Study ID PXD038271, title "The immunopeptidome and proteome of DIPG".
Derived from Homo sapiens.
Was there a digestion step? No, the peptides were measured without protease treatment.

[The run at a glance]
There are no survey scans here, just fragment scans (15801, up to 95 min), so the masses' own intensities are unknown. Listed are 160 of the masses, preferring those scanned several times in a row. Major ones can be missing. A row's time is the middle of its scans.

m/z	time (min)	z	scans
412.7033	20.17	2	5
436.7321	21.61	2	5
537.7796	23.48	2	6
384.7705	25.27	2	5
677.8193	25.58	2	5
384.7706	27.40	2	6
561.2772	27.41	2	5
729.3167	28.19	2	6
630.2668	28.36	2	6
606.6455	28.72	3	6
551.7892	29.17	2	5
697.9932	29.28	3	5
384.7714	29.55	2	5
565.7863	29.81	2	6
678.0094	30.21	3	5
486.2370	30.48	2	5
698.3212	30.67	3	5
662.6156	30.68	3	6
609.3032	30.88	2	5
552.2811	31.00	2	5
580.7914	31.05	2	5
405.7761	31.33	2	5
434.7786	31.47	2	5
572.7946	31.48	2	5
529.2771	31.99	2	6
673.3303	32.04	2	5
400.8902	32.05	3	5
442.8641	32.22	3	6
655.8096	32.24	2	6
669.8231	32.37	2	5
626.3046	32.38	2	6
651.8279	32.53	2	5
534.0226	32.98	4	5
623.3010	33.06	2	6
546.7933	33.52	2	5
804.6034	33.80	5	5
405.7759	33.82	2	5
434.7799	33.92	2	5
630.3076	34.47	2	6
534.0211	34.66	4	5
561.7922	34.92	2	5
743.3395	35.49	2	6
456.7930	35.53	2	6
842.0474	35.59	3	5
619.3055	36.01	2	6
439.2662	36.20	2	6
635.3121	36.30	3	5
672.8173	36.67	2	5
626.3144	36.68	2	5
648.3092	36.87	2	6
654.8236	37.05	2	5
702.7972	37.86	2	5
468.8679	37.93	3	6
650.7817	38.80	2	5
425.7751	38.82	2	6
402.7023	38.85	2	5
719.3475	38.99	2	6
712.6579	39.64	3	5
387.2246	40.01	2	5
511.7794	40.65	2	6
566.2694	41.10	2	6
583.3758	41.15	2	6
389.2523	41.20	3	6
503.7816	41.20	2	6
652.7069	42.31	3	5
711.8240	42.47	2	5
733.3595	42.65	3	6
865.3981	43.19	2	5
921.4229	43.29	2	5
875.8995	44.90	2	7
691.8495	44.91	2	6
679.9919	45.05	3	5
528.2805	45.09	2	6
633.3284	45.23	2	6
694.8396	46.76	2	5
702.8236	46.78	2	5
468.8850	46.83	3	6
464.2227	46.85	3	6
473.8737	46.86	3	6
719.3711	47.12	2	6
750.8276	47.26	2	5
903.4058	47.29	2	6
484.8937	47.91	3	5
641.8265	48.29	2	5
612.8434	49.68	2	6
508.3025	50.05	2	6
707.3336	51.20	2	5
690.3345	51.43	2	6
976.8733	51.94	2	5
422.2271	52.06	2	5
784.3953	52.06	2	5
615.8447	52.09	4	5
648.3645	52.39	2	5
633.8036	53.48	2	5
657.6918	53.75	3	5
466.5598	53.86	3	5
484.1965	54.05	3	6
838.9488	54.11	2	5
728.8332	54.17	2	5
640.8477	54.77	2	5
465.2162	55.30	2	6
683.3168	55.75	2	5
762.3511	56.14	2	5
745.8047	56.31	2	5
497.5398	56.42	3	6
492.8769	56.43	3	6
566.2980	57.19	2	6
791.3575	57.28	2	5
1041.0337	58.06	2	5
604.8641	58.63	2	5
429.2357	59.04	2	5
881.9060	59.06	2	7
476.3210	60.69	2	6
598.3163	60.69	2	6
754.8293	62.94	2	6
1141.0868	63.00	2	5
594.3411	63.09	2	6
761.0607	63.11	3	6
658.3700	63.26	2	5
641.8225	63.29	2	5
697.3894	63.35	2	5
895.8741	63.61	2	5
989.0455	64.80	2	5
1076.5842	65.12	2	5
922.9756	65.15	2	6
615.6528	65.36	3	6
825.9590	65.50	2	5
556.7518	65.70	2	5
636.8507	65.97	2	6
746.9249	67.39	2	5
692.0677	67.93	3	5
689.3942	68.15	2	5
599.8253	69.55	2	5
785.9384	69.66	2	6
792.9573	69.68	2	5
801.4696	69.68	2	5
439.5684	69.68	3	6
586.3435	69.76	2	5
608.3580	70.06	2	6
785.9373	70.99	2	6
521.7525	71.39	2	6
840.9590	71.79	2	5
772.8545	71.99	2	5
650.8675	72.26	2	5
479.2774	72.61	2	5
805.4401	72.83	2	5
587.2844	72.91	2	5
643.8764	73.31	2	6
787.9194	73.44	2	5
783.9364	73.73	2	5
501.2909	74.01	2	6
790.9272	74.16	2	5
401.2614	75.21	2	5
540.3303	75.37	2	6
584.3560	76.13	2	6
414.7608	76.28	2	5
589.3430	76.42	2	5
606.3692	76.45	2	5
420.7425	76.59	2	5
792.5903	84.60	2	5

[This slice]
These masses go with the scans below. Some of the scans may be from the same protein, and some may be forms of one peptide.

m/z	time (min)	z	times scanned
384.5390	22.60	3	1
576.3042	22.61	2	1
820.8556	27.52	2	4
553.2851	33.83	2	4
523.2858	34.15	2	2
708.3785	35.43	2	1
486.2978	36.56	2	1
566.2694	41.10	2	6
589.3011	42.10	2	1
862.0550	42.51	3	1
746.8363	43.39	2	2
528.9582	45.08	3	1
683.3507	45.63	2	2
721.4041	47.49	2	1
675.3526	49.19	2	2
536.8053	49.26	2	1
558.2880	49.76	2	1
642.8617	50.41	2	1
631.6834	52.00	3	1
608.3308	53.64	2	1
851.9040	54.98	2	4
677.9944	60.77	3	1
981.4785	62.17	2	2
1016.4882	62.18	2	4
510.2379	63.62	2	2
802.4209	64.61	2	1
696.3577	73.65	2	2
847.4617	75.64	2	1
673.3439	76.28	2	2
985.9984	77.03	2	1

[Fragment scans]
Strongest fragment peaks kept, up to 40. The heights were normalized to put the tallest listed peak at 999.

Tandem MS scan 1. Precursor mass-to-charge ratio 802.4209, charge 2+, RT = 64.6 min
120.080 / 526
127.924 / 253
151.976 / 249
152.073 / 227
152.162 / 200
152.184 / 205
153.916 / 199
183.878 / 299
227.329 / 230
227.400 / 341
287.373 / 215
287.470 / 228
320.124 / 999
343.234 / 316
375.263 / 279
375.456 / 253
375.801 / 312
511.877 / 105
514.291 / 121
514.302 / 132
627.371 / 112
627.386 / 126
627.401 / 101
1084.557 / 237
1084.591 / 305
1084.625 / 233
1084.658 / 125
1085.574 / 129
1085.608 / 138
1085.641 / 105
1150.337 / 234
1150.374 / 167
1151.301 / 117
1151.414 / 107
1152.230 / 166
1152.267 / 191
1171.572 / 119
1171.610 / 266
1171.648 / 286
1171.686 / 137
Ion assignments:
343.234 → y3 +PKV
514.302 → y5 +GN
627.386 → y6 +L
1084.591 → y11
1171.648 → y12 +S
320.124 → b3 +FGD
120.080 → immonium F
Best candidate: FGDLSSADAILGNPKV [0.90]
Protein: Hemoglobin fetal subunit beta (P02081, Bos taurus) (or a close relative), a common contaminant

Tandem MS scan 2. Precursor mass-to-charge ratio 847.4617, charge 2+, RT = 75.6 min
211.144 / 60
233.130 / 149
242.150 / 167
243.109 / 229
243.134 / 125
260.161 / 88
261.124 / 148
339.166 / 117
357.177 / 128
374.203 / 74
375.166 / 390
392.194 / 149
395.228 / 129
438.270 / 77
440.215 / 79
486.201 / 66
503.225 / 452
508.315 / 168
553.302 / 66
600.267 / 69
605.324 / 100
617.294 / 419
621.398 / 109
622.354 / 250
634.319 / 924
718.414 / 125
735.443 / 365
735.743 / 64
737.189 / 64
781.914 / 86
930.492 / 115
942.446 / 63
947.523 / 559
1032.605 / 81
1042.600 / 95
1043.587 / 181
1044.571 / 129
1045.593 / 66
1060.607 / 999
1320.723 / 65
Ion assignments:
260.161 → y2 +QL
374.203 → y3 +N
634.319 → y5 +PY
211.144 → b2 +LP
395.228 → b4 +SP
508.315 → b5 +I
621.398 → b6 +L
735.443 → b7 +N
947.523 → b9 +PD
1060.607 → b10 +I
1320.723 → b12 +PY
242.150 → y2-H2O
243.134 → y2-NH3
357.177 → y3-NH3
617.294 → y5-NH3
718.414 → b7-NH3
930.492 → b9-NH3
1042.600 → b10-H2O
1043.587 → b10-NH3
1032.605 → a10
233.130 → internal-PY-CO
243.109 → internal-NQ
261.124 → internal-PY
375.166 → internal-PYN
438.270 → internal-PILN
440.215 → internal-LNPD
503.225 → internal-PYNQ
622.354 → internal-PSPILN
Best candidate: LPSPILNPDIPYNQL [0.99]
Protein: Aldehyde dehydrogenase X, mitochondrial (ALDH1B1, P30837)

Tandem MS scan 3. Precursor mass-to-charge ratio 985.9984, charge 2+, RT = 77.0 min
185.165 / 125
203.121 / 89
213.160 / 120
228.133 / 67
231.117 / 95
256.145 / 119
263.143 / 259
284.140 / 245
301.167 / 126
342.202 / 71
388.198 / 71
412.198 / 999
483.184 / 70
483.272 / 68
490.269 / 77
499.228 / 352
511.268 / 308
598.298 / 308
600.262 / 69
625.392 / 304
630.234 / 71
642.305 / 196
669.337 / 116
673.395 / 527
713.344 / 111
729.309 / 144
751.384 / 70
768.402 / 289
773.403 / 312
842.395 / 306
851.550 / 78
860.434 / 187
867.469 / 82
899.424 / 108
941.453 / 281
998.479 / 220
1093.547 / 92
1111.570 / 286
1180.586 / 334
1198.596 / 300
Ion assignments:
263.143 → y2 +ML
490.269 → y4 +QV
773.403 → y6 +PW
860.434 → y7 +S
213.160 → b2 +IV
342.202 → b3 +E
642.305 → b6 +GQD
713.344 → b7 +A
842.395 → b8 +E
941.453 → b9 +V
998.479 → b10 +G
1111.570 → b11 +L
1198.596 → b12 +S
1093.547 → b11-H2O
1180.586 → b12-H2O
185.165 → a2
203.121 → internal-VM-CO
228.133 → internal-QV
231.117 → internal-VM
256.145 → internal-PW-CO
284.140 → internal-PW
412.198 → internal-PWQ
499.228 → internal-SPWQ
511.268 → internal-PWQV
Best candidate: IVEGQDAEVGLSPWQVML [0.99]
Protein: Prothrombin (F2, P00735, Bos taurus), a common contaminant

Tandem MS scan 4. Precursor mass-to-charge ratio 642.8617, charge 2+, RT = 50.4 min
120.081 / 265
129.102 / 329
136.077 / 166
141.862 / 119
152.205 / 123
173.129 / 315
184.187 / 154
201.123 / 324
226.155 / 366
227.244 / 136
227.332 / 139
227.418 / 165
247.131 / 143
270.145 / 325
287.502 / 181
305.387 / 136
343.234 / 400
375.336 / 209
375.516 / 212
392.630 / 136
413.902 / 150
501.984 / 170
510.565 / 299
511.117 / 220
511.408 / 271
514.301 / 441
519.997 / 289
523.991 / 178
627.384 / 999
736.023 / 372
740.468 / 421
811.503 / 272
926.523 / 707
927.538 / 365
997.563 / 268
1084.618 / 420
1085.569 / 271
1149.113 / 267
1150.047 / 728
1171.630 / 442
Against scan 1, this peptide measures about 319.12 Da lighter. Shared peaks include scan 1's y3, y5, y6 and y12.
Ion assignments:
343.234 → y3 +PKV
514.301 → y5 +GN
627.384 → y6 +L
740.468 → y7 +I
811.503 → y8 +A
926.523 → y9 +D
997.563 → y10 +A
1084.618 → y11 +S
1171.630 → y12 +S
201.123 → b2 +LS
270.145 → b3-H2O
173.129 → a2
226.155 → internal-PK
Best candidate: LSSADAILGNPKV [0.99]
Protein: Hemoglobin fetal subunit beta (P02081, Bos taurus) (or a close relative), a common contaminant

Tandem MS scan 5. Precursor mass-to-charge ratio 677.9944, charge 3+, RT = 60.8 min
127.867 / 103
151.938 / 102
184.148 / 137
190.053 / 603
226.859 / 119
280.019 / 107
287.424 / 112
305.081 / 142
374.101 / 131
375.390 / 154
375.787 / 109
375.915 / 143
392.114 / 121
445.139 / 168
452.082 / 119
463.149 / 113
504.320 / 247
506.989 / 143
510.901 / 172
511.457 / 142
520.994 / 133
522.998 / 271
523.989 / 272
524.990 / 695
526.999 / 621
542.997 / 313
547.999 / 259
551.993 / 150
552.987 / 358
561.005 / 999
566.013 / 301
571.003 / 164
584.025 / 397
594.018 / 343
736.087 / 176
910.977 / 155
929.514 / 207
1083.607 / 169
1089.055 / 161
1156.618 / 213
Ion assignments:
929.514 → y9
1156.618 → y11 +NL
190.053 → b1 +(+42.01)-M(+15.99)
305.081 → b2 +D
392.114 → b3 +S
463.149 → b4 +A
374.101 → b3-H2O
445.139 → b4-H2O
Best candidate: (+42.01)-M(+15.99)DSAGQDINLNSPNKGLLS [0.90]
Protein: Tumor protein D54 (TPD52L2, O43399)

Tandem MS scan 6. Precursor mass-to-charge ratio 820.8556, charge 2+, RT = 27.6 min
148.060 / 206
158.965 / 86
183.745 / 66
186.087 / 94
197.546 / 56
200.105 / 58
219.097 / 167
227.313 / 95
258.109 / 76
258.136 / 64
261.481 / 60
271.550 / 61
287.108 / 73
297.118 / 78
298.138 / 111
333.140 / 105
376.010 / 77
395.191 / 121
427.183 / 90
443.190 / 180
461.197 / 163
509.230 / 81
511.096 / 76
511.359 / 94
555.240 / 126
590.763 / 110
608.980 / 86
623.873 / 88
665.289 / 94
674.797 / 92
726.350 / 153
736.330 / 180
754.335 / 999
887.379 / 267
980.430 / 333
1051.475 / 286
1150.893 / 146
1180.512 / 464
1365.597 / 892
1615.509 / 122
Ion assignments:
148.060 → y1 +E
219.097 → y2 +A
333.140 → y4 +GG
461.197 → y5 +Q
887.379 → y9
395.191 → b4
509.230 → b5 +N
754.335 → b8 +SSA
980.430 → b10 +PE
1051.475 → b11 +A
1180.512 → b12 +E
1365.597 → b14 +QG
258.109 → y3-H2O
443.190 → y5-H2O
665.289 → b7-H2O
736.330 → b8-H2O
186.087 → internal-QG
298.138 → internal-PAE
427.183 → internal-PEAE
555.240 → internal-PEAEQ
Best candidate: PPAENSSAPEAEQGGAE [0.99]
Protein: Y-box-binding protein 1 (YBX1, P67809)

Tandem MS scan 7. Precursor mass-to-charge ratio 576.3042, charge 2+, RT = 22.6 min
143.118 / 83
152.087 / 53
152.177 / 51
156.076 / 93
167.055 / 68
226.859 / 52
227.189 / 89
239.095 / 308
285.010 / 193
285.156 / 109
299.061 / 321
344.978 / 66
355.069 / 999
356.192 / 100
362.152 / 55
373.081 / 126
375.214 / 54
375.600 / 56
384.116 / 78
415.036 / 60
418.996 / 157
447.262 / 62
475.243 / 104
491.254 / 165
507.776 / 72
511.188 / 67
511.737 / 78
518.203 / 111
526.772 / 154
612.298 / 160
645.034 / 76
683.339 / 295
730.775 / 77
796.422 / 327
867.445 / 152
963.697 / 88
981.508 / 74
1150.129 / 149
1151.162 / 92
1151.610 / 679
Ion assignments:
156.076 → y1 +H
475.243 → y3 +RY
612.298 → y4 +H
683.339 → y5 +A
796.422 → y6 +L
867.445 → y7 +A
981.508 → y8 +N
491.254 → y8++
526.772 → y9++ +A
285.156 → b3 +VAN
356.192 → b4 +A
143.118 → a2
1151.610 → p
Best candidate: VANALAHRYH [0.99]
Protein: Hemoglobin fetal subunit beta (P02081, Bos taurus) (or a close relative), a common contaminant

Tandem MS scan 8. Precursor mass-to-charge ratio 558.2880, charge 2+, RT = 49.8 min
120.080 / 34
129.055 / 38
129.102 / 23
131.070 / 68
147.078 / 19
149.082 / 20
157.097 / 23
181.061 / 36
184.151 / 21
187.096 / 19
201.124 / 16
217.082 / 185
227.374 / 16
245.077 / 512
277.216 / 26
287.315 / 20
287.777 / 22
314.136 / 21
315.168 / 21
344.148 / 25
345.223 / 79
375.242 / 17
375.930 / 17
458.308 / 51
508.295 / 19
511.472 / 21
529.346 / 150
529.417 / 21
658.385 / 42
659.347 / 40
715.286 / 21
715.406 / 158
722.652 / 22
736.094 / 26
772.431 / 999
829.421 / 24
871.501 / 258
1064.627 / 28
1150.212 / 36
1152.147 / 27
Ion assignments:
345.223 → y3 +GRL
458.308 → y4 +L
529.346 → y5 +A
658.385 → y6 +E
715.406 → y7 +G
772.431 → y8 +G
871.501 → y9 +V
245.077 → b2 +DE
344.148 → b3 +V
217.082 → a2
129.102 → internal-VG-CO
157.097 → internal-VG
Best candidate: DEVGGEALGRL [0.99]
Protein: Hemoglobin fetal subunit beta (P02081, Bos taurus) (or a close relative), a common contaminant

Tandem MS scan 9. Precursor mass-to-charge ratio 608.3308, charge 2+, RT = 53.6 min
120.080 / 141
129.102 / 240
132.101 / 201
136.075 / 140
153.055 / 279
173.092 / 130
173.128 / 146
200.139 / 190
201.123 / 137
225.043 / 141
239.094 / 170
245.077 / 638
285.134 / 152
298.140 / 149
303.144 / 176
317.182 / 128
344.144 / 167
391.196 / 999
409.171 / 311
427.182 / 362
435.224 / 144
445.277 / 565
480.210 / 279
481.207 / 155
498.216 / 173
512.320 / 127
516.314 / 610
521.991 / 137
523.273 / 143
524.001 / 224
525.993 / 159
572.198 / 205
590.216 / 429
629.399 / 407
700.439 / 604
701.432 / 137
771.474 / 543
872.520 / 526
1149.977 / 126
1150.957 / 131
Ion assignments:
132.101 → y1 +L
317.182 → y3 +QG
445.277 → y4 +K
516.314 → y5 +A
629.399 → y6 +L
700.439 → y7 +A
771.474 → y8 +A
872.520 → y9 +T
245.077 → b2 +ED
344.144 → b3 +V
427.182 → b4-H2O
498.216 → b5-H2O
173.092 → internal-TA
173.128 → internal-VT-CO
200.139 → internal-AK
201.123 → internal-VT
Best candidate: EDVTAALAKQGL [0.99]
Protein: Microtubule-associated protein 2 (MAP2, P11137)

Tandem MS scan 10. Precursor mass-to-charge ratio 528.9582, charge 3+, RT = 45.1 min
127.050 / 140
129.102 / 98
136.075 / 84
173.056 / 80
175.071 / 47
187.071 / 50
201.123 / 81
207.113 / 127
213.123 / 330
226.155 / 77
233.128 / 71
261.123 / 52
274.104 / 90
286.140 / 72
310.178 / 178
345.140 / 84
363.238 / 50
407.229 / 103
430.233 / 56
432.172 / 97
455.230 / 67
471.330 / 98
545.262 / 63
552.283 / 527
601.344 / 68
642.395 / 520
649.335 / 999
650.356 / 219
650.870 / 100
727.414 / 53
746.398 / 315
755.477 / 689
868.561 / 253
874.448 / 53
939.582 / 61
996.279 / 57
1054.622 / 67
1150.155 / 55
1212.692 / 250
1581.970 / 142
Ion assignments:
471.330 → y4
642.395 → y6 +GN
755.477 → y7 +L
868.561 → y8 +I
939.582 → y9 +A
1054.622 → y10 +D
1212.692 → y12 +SA
650.356 → y13++ +S
173.056 → b2 +GD
286.140 → b3 +L
129.102 → y1-H2O
274.104 → internal-SAD
345.140 → internal-SADA
Best candidate: GDLSSADAILGNPKVK [0.99]
Protein: Hemoglobin fetal subunit beta (P02081, Bos taurus) (or a close relative), a common contaminant

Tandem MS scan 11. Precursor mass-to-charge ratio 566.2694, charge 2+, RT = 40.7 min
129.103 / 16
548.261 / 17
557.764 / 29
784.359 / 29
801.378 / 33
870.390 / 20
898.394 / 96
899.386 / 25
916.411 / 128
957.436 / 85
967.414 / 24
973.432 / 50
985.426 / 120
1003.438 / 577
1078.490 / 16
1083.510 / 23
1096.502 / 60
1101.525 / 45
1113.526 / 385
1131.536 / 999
Ion assignments:
916.411 → y10
1003.438 → y11 +S
801.378 → b8
898.394 → y10-H2O
899.386 → y10-NH3
985.426 → y11-H2O
784.359 → b8-NH3
557.764 → p-NH3++
Best candidate: KSDQGVEGPGGT [0.60] or KSDQMEPSPL [0.15]
The evidence is split between these peptides.
Protein: Retinoic acid receptor RXR-beta (RXRB, P28702), if the peptide is right

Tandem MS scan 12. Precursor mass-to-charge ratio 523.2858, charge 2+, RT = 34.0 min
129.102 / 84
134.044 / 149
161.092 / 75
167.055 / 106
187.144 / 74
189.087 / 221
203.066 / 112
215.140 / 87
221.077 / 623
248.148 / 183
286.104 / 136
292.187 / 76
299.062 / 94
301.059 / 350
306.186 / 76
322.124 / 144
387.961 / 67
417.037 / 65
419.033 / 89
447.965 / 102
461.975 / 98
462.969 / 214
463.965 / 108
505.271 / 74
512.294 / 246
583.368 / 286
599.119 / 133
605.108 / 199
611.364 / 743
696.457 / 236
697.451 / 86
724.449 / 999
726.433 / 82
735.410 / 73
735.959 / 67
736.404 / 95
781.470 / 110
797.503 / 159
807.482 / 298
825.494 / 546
Ion assignments:
134.044 → y1 +D
221.077 → y2 +S
322.124 → y3 +T
512.294 → b5
611.364 → b6 +V
306.186 → b6++
724.449 → b7 +L
825.494 → b8 +T
203.066 → y2-H2O
807.482 → b8-H2O
583.368 → a6
797.503 → a8
161.092 → internal-TS-CO
187.144 → internal-LT-CO
189.087 → internal-TS
215.140 → internal-LT
Best candidate: GRVQAVLTSD [0.95]
Protein: Transmembrane glycoprotein NMB (GPNMB, Q14956)

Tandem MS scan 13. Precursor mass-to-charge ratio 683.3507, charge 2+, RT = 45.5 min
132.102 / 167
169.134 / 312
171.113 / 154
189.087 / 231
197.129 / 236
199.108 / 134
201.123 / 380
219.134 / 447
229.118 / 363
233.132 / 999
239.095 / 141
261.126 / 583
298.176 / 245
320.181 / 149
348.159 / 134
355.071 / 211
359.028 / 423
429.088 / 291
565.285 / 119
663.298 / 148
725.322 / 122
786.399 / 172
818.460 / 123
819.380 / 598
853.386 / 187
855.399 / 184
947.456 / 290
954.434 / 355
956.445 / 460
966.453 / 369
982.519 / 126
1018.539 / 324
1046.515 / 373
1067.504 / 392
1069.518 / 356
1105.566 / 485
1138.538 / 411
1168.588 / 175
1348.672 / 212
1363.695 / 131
Ion assignments:
132.102 → y1 +L
219.134 → y2 +S
320.181 → y3 +T
818.460 → y8
1018.539 → y10 +AE
1105.566 → y11 +S
261.126 → b2 +M(+15.99)L
348.159 → b3 +S
947.456 → b9
1046.515 → b10 +V
201.123 → y2-H2O
197.129 → b2-CH4SO
982.519 → b10-CH4SO
565.285 → b11-H2O++
233.132 → a2
Best candidate: M(+15.99)LSAEEKAAVTSL [0.99]
Protein: Hemoglobin fetal subunit beta (P02081, Bos taurus) (or a close relative), a common contaminant

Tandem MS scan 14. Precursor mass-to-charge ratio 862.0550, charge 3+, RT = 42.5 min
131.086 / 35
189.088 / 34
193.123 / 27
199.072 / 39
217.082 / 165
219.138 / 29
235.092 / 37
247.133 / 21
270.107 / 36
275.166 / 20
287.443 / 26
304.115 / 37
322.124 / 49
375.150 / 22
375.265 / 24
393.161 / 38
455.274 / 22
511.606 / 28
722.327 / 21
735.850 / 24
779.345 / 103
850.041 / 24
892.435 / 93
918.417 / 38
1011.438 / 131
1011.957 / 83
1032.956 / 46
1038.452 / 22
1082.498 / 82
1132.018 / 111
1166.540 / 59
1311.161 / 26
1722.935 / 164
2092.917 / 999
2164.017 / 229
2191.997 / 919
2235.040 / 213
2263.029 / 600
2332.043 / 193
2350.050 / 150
Ion assignments:
235.092 → y2 +ES
322.124 → y3 +S
393.161 → y4 +A
779.345 → b6
892.435 → b7 +I
918.417 → b15++
1011.438 → b17++ +GE
2092.917 → b18 +A
2191.997 → b19 +V
2263.029 → b20 +A
1132.018 → b20++
2350.050 → b21 +S
217.082 → y2-H2O
304.115 → y3-H2O
375.150 → y4-H2O
1038.452 → b18-NH3++
2332.043 → b21-H2O
1166.540 → b21-H2O++
2235.040 → a20
Best candidate: FTRMQDIPEETESRDGEAVASES [0.90]
Protein: Rho guanine nucleotide exchange factor 2 (ARHGEF2, Q92974)

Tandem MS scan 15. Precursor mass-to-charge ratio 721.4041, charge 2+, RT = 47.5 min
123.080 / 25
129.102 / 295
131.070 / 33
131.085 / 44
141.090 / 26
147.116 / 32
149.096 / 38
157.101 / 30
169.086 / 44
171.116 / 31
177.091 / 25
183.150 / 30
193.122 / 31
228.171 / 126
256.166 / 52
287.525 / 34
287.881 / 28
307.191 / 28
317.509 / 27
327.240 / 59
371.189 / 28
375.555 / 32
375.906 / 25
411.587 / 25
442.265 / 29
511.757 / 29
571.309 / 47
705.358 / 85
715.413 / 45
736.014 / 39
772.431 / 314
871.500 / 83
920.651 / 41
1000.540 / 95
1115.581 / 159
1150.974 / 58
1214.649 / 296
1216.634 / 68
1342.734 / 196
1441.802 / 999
Compared with scan 8, the neutral mass is about 326.23 Da heavier. Recurring here: that scan's y7, y8 and y9. Moved by the same mass: scan 8's b2 to 571.309 (b5 here).
Ion assignments:
715.413 → y7
772.431 → y8 +G
871.500 → y9 +V
1000.540 → y10 +E
1115.581 → y11 +D
1214.649 → y12 +V
1342.734 → y13 +K
228.171 → b2 +VK
327.240 → b3 +V
442.265 → b4 +D
571.309 → b5 +E
1441.802 → p
Best candidate: VKVDEVGGEALGRL [0.99]
Protein: Hemoglobin fetal subunit beta (P02081, Bos taurus) (or a close relative), a common contaminant

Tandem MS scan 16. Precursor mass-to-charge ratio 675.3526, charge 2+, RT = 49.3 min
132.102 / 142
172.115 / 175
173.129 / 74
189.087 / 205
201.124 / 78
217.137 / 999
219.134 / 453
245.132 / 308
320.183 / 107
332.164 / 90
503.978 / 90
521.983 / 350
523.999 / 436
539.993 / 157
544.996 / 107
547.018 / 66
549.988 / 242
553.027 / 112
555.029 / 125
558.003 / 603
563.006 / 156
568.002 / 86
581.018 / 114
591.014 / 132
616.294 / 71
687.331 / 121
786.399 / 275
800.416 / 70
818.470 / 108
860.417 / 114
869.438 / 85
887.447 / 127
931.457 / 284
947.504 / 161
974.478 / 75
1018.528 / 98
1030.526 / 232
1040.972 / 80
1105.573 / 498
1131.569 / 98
Compared with scan 13, the neutral mass is about 16.00 Da lighter. The peaks in common include that scan's y1, y2, y3 and y11. Shifted by that mass: scan 13's b2 to 245.132, b3 to 332.164, b9 to 931.457, b10 to 1030.526.
Ion assignments:
132.102 → y1 +L
219.134 → y2 +S
320.183 → y3 +T
947.504 → y9
1105.573 → y11 +SA
245.132 → b2 +ML
332.164 → b3 +S
860.417 → b8
931.457 → b9 +A
1030.526 → b10 +V
1131.569 → b11 +T
201.124 → y2-H2O
217.137 → a2
189.087 → internal-TS
Best candidate: MLSAEEKAAVTSL [0.99]
Protein: Hemoglobin fetal subunit beta (P02081, Bos taurus) (or a close relative), a common contaminant

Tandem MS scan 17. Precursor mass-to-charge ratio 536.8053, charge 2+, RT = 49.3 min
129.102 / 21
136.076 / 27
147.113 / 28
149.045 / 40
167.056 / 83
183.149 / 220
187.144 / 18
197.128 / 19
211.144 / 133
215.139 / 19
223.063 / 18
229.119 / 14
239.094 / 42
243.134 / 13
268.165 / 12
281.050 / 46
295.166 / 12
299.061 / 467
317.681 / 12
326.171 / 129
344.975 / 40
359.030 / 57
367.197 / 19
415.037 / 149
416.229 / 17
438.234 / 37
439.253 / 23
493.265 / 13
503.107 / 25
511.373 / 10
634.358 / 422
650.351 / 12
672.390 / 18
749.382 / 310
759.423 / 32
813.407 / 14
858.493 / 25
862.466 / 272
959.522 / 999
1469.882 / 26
Ion assignments:
147.113 → y1 +K
367.197 → y3 +GY
438.234 → y4 +A
634.358 → y6 +PV
317.681 → y6++
749.382 → y7 +D
862.466 → y8 +L
959.522 → y9 +P
211.144 → b2 +IP
439.253 → b4 +LD
129.102 → y1-H2O
183.149 → a2
197.128 → internal-PV
229.119 → internal-LD
268.165 → internal-PVA
326.171 → internal-PLD
136.076 → immonium Y
Best candidate: IPLDPVAGYK [0.98]
Protein: Alpha-2-HS-glycoprotein (AHSG, P12763, Bos taurus), a common contaminant

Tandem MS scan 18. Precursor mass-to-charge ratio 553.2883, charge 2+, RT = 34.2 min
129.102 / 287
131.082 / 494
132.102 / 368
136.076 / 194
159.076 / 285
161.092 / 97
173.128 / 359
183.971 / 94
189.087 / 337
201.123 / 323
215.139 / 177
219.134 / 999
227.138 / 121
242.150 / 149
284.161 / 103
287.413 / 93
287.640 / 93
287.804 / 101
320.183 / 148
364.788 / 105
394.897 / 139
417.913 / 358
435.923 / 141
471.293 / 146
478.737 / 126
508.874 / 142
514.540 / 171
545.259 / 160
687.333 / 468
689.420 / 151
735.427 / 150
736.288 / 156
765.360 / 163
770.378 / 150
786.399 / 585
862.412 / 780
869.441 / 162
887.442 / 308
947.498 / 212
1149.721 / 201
Against scan 16, this peptide measures about 244.13 Da lighter. Shared peaks include scan 16's y1, y2, y3 and y9. Shifted by that mass: scan 16's b9 to 687.333 (b7 here), b10 to 786.399 (b8 here), b11 to 887.442 (b9 here).
Ion assignments:
132.102 → y1 +L
219.134 → y2 +S
320.183 → y3 +T
689.420 → y7
947.498 → y9 +EE
159.076 → b2 +SA
545.259 → b5 +EEK
687.333 → b7 +AA
786.399 → b8 +V
887.442 → b9 +T
201.123 → y2-H2O
869.441 → b9-H2O
478.737 → b10-H2O++
131.082 → a2
161.092 → internal-TS-CO
189.087 → internal-TS
242.150 → internal-AAV
Best candidate: SAEEKAAVTSL [0.99]
Protein: Hemoglobin fetal subunit beta (P02081, Bos taurus) (or a close relative), a common contaminant

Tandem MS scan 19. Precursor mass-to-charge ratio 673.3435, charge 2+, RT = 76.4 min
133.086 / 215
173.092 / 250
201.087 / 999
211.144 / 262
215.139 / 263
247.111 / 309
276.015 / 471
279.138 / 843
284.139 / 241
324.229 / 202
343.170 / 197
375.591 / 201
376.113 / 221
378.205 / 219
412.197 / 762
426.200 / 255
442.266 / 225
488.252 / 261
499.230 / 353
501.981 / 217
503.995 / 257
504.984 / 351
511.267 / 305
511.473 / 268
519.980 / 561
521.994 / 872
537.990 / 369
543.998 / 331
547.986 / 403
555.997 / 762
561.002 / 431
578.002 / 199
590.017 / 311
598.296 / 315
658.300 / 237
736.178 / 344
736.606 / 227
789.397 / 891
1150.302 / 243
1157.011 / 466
Ion assignments:
279.138 → y2 +M(+15.99)L
378.205 → y3 +V
789.397 → y6 +PWQ
201.087 → b2 +AE
215.139 → y2-CH4SO
442.266 → y4-CH4SO
488.252 → y4-H2O
173.092 → a2
412.197 → internal-PWQ
499.230 → internal-SPWQ
511.267 → internal-PWQV
658.300 → internal-PWQVM(+15.99)
Best candidate: AEVGLSPWQVM(+15.99)L [0.90]
Protein: Prothrombin (F2, P00735, Bos taurus), a common contaminant

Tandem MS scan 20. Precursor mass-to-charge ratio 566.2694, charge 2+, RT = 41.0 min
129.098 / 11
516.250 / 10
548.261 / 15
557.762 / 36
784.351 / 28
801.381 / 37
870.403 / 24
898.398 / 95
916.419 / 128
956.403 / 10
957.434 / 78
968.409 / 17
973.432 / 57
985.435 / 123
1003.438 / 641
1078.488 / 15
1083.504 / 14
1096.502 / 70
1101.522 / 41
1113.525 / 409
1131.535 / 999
Ion assignments:
916.419 → y10
1003.438 → y11 +S
516.250 → b5
801.381 → b8 +VEG
898.398 → y10-H2O
985.435 → y11-H2O
784.351 → b8-NH3
557.762 → p-NH3++
1131.535 → p
Best candidate: KSDQGVEGPGGT [0.70]
Protein: Retinoic acid receptor RXR-beta (RXRB, P28702), if the peptide is right

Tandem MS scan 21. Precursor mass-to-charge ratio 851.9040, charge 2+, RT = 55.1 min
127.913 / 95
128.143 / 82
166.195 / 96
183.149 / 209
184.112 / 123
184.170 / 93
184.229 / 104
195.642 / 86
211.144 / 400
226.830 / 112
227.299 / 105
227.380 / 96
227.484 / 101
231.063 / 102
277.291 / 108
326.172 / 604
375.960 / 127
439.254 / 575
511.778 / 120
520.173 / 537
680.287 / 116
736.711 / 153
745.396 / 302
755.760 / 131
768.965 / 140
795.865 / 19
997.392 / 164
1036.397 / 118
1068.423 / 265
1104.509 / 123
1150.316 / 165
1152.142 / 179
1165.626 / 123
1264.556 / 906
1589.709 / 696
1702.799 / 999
Relative to scan 17, this peptide measures about 630.20 Da heavier. The peaks in common include scan 17's b2 and b4. Moved by the same mass: that scan's y3 to 997.392 (y9 here), y4 to 1068.423 (y10 here), y6 to 1264.556 (y12 here), y9 to 1589.709 (y15 here).
Ion assignments:
520.173 → y5
997.392 → y9
1068.423 → y10 +A
1264.556 → y12 +PV
1589.709 → y15 +PLD
211.144 → b2 +IP
439.254 → b4 +LD
231.063 → y2-H2O
1165.626 → b11-H2O
183.149 → a2
1702.799 → p
326.172 → internal-PLD
Best candidate: IPLDPVAGYKEPACDD [0.90]
Protein: Alpha-2-HS-glycoprotein (AHSG, P12763, Bos taurus), a common contaminant

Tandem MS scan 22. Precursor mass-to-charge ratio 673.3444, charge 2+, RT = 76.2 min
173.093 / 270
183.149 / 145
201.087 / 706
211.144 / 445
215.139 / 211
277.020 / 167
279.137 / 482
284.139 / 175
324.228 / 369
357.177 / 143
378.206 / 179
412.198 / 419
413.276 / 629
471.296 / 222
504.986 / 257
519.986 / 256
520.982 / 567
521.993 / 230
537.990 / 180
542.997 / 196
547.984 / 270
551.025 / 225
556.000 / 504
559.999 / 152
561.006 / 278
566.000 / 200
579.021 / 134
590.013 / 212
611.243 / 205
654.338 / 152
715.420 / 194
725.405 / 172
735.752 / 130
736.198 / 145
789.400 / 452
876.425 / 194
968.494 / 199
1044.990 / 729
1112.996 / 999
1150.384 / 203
The same precursor as scan 19 and at about the same time. The peaks in common include scan 19's b2, y2, y3 and y6.
Ion assignments:
279.137 → y2 +M(+15.99)L
378.206 → y3 +V
789.400 → y6 +PWQ
876.425 → y7 +S
201.087 → b2 +AE
357.177 → b4 +VG
654.338 → b7 +LSP
968.494 → b9 +WQ
215.139 → y2-CH4SO
173.093 → a2
412.198 → internal-PWQ
Best candidate: AEVGLSPWQVM(+15.99)L [0.99]
Protein: Prothrombin (F2, P00735, Bos taurus), a common contaminant

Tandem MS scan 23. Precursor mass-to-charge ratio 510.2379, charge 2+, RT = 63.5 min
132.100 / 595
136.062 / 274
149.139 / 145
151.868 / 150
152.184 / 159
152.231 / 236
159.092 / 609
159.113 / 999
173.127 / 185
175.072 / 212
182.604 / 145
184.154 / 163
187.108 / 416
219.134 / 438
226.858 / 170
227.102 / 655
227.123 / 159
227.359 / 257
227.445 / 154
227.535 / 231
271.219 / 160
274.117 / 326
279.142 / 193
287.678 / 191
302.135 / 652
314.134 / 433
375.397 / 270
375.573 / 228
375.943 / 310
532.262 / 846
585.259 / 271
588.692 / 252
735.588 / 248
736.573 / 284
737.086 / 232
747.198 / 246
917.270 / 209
Ion assignments:
132.100 → y1 +L
219.134 → y2 +S
532.262 → y5 +PES
187.108 → b2 +SV
302.135 → b3 +D
159.113 → a2
175.072 → internal-SS
227.102 → internal-PE
314.134 → internal-PES
159.092 → immonium W
Best candidate: SVDWPESSL [0.95]
Protein: Protein ecdysoneless homolog (ECD, O95905)

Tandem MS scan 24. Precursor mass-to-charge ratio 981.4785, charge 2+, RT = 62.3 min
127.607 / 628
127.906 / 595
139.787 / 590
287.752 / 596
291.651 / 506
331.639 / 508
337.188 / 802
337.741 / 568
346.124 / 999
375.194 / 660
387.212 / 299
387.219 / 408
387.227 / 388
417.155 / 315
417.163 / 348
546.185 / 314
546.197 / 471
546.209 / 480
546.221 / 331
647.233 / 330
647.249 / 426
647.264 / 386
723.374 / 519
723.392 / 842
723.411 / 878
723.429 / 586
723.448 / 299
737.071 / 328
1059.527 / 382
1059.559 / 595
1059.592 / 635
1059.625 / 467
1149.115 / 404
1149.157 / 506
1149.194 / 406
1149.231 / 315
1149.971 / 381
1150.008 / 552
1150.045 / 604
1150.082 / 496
Ion assignments:
387.227 → y4
723.411 → y8
1059.592 → y12
346.124 → b3 +(+42.01)-SSE
417.163 → b4 +A
546.209 → b5 +E
647.249 → b6 +T
337.188 → internal-PPAA
Best candidate: (+42.01)-SSEAETQQPPAAPPAAPALS [0.90]
Protein: Y-box-binding protein 1 (YBX1, P67809)

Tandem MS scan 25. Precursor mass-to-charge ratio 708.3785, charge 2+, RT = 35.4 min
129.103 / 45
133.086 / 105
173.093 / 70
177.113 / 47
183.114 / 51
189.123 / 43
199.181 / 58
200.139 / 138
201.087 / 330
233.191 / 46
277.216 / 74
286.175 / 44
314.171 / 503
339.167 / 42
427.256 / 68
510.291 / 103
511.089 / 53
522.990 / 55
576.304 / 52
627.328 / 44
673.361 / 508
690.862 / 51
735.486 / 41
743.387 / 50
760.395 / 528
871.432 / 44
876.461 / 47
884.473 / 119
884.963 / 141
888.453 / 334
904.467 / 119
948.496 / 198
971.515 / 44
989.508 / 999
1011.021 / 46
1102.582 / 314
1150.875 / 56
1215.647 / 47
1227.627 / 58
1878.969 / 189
Ion assignments:
189.123 → y2 +VA
576.304 → y6
673.361 → y7 +P
760.395 → y8 +S
888.453 → y9 +Q
989.508 → y10 +T
1102.582 → y11 +I
201.087 → b2 +AE
314.171 → b3 +I
427.256 → b4 +I
743.387 → b7 +TQS
1227.627 → b12
871.432 → y9-NH3
510.291 → b5-H2O
173.093 → a2
286.175 → a3
Best candidate: AEIITQSPGRSSVA [0.99]
Protein: Microtubule-associated protein 2 (MAP2, P11137)

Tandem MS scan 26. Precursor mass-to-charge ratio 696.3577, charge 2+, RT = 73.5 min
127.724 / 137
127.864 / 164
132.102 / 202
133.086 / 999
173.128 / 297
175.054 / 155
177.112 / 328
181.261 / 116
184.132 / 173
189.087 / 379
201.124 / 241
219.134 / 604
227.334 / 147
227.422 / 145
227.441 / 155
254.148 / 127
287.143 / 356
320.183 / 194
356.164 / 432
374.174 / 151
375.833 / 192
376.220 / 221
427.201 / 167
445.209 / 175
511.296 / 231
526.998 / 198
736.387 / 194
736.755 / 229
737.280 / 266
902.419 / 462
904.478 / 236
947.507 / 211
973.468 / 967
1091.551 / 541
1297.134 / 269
Against scan 16, this peptide measures about 42.01 Da heavier. The peaks in common include scan 16's y1, y2, y3 and y9. Shifted by that mass: that scan's b2 to 287.143, b3 to 374.174, b8 to 902.419, b9 to 973.468.
Ion assignments:
132.102 → y1 +L
219.134 → y2 +S
320.183 → y3 +T
947.507 → y9
287.143 → b2 +(+42.01)-ML
374.174 → b3 +S
445.209 → b4 +A
902.419 → b8
973.468 → b9 +A
201.124 → y2-H2O
356.164 → b3-H2O
427.201 → b4-H2O
189.087 → internal-TS
Best candidate: (+42.01)-MLSAEEKAAVTSL [0.99]
Protein: Hemoglobin fetal subunit beta (P02081, Bos taurus) (or a close relative), a common contaminant

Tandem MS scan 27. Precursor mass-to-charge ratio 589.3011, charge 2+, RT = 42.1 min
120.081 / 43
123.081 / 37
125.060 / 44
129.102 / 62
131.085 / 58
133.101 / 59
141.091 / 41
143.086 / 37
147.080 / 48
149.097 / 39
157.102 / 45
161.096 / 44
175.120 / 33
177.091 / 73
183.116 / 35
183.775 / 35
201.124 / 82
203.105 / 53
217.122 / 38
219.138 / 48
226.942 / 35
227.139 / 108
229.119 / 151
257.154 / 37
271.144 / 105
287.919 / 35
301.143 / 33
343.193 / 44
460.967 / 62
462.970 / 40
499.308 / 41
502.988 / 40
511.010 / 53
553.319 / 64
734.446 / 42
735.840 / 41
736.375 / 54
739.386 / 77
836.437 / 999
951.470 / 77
Ion assignments:
175.120 → y1 +R
553.319 → y4 +QHL
739.386 → y6 +AD
836.437 → y7 +P
951.470 → y8 +D
227.139 → b2 +(+42.01)-AL
201.124 → internal-LD-CO
229.119 → internal-LD
Best candidate: (+42.01)-ALDPADQHLR [0.90]
Protein: COX assembly mitochondrial protein homolog (CMC1, Q7Z7K0)

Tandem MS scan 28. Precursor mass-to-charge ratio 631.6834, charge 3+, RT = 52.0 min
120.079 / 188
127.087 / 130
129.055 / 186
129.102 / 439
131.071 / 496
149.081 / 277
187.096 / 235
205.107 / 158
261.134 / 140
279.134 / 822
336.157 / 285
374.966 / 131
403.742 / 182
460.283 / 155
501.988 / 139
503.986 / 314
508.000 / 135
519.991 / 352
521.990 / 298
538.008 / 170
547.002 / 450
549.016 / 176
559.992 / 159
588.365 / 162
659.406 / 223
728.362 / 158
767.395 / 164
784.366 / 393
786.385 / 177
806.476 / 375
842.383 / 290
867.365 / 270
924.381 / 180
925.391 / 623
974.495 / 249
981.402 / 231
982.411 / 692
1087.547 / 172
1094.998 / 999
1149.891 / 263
Ion assignments:
460.283 → y4
588.365 → y5 +K
659.406 → y6 +A
806.476 → y7 +F
403.742 → y7++
786.385 → b8
974.495 → b10 +TS
1087.547 → b11 +L
120.079 → immonium F
Best candidate: SAEEKAAVTSLFAKVKVD [0.90]
Protein: Hemoglobin fetal subunit beta (P02081, Bos taurus) (or a close relative), a common contaminant

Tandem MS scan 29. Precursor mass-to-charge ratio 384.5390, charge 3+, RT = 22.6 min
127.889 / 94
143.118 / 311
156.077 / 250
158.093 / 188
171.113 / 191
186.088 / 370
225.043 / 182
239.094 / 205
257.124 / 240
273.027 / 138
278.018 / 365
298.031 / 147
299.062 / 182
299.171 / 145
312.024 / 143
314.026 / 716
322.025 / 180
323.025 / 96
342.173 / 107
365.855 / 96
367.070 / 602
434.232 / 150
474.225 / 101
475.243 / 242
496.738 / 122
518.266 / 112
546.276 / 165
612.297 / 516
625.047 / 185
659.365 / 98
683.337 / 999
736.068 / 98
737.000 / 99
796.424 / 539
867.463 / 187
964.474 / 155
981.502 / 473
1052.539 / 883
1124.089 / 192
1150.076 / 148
Same neutral mass as scan 7, in a different charge state and at about the same time. Recurring here: scan 7's y1, y3, y4, y5, y6, y7 and y8.
Ion assignments:
156.077 → y1 +H
475.243 → y3 +RY
612.297 → y4 +H
683.337 → y5 +A
342.173 → y5++
796.424 → y6 +L
867.463 → y7 +A
434.232 → y7++
981.502 → y8 +N
1052.539 → y9 +A
171.113 → b2 +VA
964.474 → y8-NH3
518.266 → y9-NH3++
659.365 → b7-H2O
143.118 → a2
158.093 → internal-AN-CO
186.088 → internal-AN
257.124 → internal-ANA
299.171 → internal-NAL
Best candidate: VANALAHRYH [0.99]
Protein: Hemoglobin fetal subunit beta (P02081, Bos taurus) (or a close relative), a common contaminant

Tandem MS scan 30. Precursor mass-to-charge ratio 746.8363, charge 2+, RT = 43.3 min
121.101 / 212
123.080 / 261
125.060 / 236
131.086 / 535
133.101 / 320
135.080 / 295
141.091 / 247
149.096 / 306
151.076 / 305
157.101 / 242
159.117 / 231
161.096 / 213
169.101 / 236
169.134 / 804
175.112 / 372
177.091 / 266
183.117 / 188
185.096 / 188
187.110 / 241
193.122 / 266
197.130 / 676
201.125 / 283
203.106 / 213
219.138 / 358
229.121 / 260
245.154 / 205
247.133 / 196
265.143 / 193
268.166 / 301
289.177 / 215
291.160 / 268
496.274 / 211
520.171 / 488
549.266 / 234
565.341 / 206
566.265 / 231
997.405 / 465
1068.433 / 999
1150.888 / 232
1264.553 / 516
Relative to scan 21, the neutral mass is about 210.14 Da lighter. Shared peaks include that scan's y5, y9, y10 and y12. Moved by the same mass: that scan's b4 to 229.121 (b2 here).
Ion assignments:
520.171 → y5
997.405 → y9
1068.433 → y10 +A
1264.553 → y12 +PV
229.121 → b2 +LD
496.274 → b5 +PVA
201.125 → a2
268.166 → internal-PVA
Best candidate: LDPVAGYKEPACDD [0.90]
Protein: Alpha-2-HS-glycoprotein (AHSG, P12763, Bos taurus), a common contaminant

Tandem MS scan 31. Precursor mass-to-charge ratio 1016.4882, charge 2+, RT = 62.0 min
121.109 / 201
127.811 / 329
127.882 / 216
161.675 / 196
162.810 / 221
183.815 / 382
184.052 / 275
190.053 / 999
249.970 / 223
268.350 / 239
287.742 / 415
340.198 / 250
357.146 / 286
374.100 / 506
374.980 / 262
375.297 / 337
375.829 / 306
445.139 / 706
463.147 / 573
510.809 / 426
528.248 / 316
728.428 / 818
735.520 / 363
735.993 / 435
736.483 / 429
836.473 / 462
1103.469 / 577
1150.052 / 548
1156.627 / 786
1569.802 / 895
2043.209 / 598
The same neutral mass as scan 5, at another charge. Recurring here: that scan's b1, b4 and y11.
Ion assignments:
728.428 → y7
1156.627 → y11
1569.802 → y15
190.053 → b1 +(+42.01)-M(+15.99)
463.147 → b4 +DSA
1103.469 → b10
374.100 → b3-H2O
445.139 → b4-H2O
340.198 → internal-PNK
Best candidate: (+42.01)-M(+15.99)DSAGQDINLNSPNKGLLS [0.90]
Protein: Tumor protein D54 (TPD52L2, O43399)

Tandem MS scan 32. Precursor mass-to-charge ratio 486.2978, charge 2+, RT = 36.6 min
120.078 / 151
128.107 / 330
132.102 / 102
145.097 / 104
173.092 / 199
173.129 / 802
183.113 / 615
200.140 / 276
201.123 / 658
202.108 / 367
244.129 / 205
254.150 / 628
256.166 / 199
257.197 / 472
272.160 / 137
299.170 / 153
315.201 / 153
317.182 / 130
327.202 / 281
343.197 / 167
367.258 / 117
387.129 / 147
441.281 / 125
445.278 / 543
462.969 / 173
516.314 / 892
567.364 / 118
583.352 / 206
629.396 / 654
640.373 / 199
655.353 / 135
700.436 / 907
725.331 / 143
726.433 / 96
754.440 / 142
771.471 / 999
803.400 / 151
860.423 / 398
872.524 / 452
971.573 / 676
Compared with scan 9, this peptide measures about 244.07 Da lighter. The peaks in common include that scan's y1, y3, y4, y5, y6, y7, y8 and y9.
Ion assignments:
132.102 → y1 +L
317.182 → y3 +QG
445.278 → y4 +K
516.314 → y5 +A
629.396 → y6 +L
315.201 → y6++
700.436 → y7 +A
771.471 → y8 +A
872.524 → y9 +T
201.123 → b2 +VT
272.160 → b3 +A
343.197 → b4 +A
299.170 → y3-H2O
754.440 → y8-NH3
183.113 → b2-H2O
254.150 → b3-H2O
173.129 → a2
145.097 → internal-TA-CO
173.092 → internal-TA
200.140 → internal-AK
244.129 → internal-TAA
256.166 → internal-AAL
327.202 → internal-AALA
441.281 → internal-LAKQ
Best candidate: VTAALAKQGL [0.99]
Protein: Microtubule-associated protein 2 (MAP2, P11137)

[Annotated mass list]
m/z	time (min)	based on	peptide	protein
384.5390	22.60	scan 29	VANALAHRYH	Hemoglobin fetal subunit beta (P02081) of Bos taurus (or a close relative), a contaminant
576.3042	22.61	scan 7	VANALAHRYH	Hemoglobin fetal subunit beta (P02081) of Bos taurus (or a close relative), a contaminant
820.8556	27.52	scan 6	PPAENSSAPEAEQGGAE	YBX1
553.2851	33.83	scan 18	SAEEKAAVTSL	Hemoglobin fetal subunit beta (P02081) of Bos taurus (or a close relative), a contaminant
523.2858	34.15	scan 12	GRVQAVLTSD	GPNMB
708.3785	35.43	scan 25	AEIITQSPGRSSVA	MAP2
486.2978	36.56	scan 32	VTAALAKQGL	MAP2
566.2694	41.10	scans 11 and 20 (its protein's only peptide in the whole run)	KSDQGVEGPGGT (uncertain)	RXRB, if the peptide is right (rests on one peptide)
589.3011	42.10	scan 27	(+42.01)-ALDPADQHLR	CMC1
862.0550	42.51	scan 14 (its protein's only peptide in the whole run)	FTRMQDIPEETESRDGEAVASES	ARHGEF2 (rests on one peptide)
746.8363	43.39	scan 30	LDPVAGYKEPACDD	AHSG of Bos taurus, a contaminant
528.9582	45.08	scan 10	GDLSSADAILGNPKVK	Hemoglobin fetal subunit beta (P02081) of Bos taurus (or a close relative), a contaminant
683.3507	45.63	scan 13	M(+15.99)LSAEEKAAVTSL	Hemoglobin fetal subunit beta (P02081) of Bos taurus (or a close relative), a contaminant
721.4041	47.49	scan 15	VKVDEVGGEALGRL	Hemoglobin fetal subunit beta (P02081) of Bos taurus (or a close relative), a contaminant
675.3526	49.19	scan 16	MLSAEEKAAVTSL	Hemoglobin fetal subunit beta (P02081) of Bos taurus (or a close relative), a contaminant
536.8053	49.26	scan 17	IPLDPVAGYK	AHSG of Bos taurus, a contaminant
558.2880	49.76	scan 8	DEVGGEALGRL	Hemoglobin fetal subunit beta (P02081) of Bos taurus (or a close relative), a contaminant
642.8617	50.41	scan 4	LSSADAILGNPKV	Hemoglobin fetal subunit beta (P02081) of Bos taurus (or a close relative), a contaminant
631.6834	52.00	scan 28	SAEEKAAVTSLFAKVKVD	Hemoglobin fetal subunit beta (P02081) of Bos taurus (or a close relative), a contaminant
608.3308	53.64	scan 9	EDVTAALAKQGL	MAP2
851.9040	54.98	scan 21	IPLDPVAGYKEPACDD	AHSG of Bos taurus, a contaminant
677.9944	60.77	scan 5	(+42.01)-M(+15.99)DSAGQDINLNSPNKGLLS	TPD52L2
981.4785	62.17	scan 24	(+42.01)-SSEAETQQPPAAPPAAPALS	YBX1
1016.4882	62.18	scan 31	(+42.01)-M(+15.99)DSAGQDINLNSPNKGLLS	TPD52L2
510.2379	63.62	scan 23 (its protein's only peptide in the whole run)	SVDWPESSL	ECD (rests on one peptide)
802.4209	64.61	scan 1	FGDLSSADAILGNPKV	Hemoglobin fetal subunit beta (P02081) of Bos taurus (or a close relative), a contaminant
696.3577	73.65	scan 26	(+42.01)-MLSAEEKAAVTSL	Hemoglobin fetal subunit beta (P02081) of Bos taurus (or a close relative), a contaminant
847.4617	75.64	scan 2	LPSPILNPDIPYNQL	ALDH1B1
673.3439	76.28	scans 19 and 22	AEVGLSPWQVM(+15.99)L	F2 of Bos taurus, a contaminant
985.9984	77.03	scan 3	IVEGQDAEVGLSPWQVML	F2 of Bos taurus, a contaminant

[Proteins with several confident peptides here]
- Scans 1, 4, 7, 8, 10, 13, 15, 16, 18, 26, 28 and 29: 9 peptides of Hemoglobin fetal subunit beta (P02081, Bos taurus), a common contaminant. These scans cover residues 1-30, 44-60 and 136-145 of its 145 residues.
- Scans 3, 19 and 22: 2 peptides of Prothrombin (F2, P00735, Bos taurus), a common contaminant. These scans cover residues 367-384 of its 625 residues.
- Scans 6 and 24: 2 peptides of Y-box-binding protein 1 (YBX1, P67809). These scans cover residues 2-21 and 308-324 of its 324 residues.
- Scans 9, 25 and 32: 3 peptides of Microtubule-associated protein 2 (MAP2, P11137). These scans cover residues 1776-1789 and 1816-1827 of its 1827 residues.
- Scans 17, 21 and 30: 3 peptides of Alpha-2-HS-glycoprotein (AHSG, P12763, Bos taurus), a common contaminant. These scans cover residues 19-34 of its 359 residues.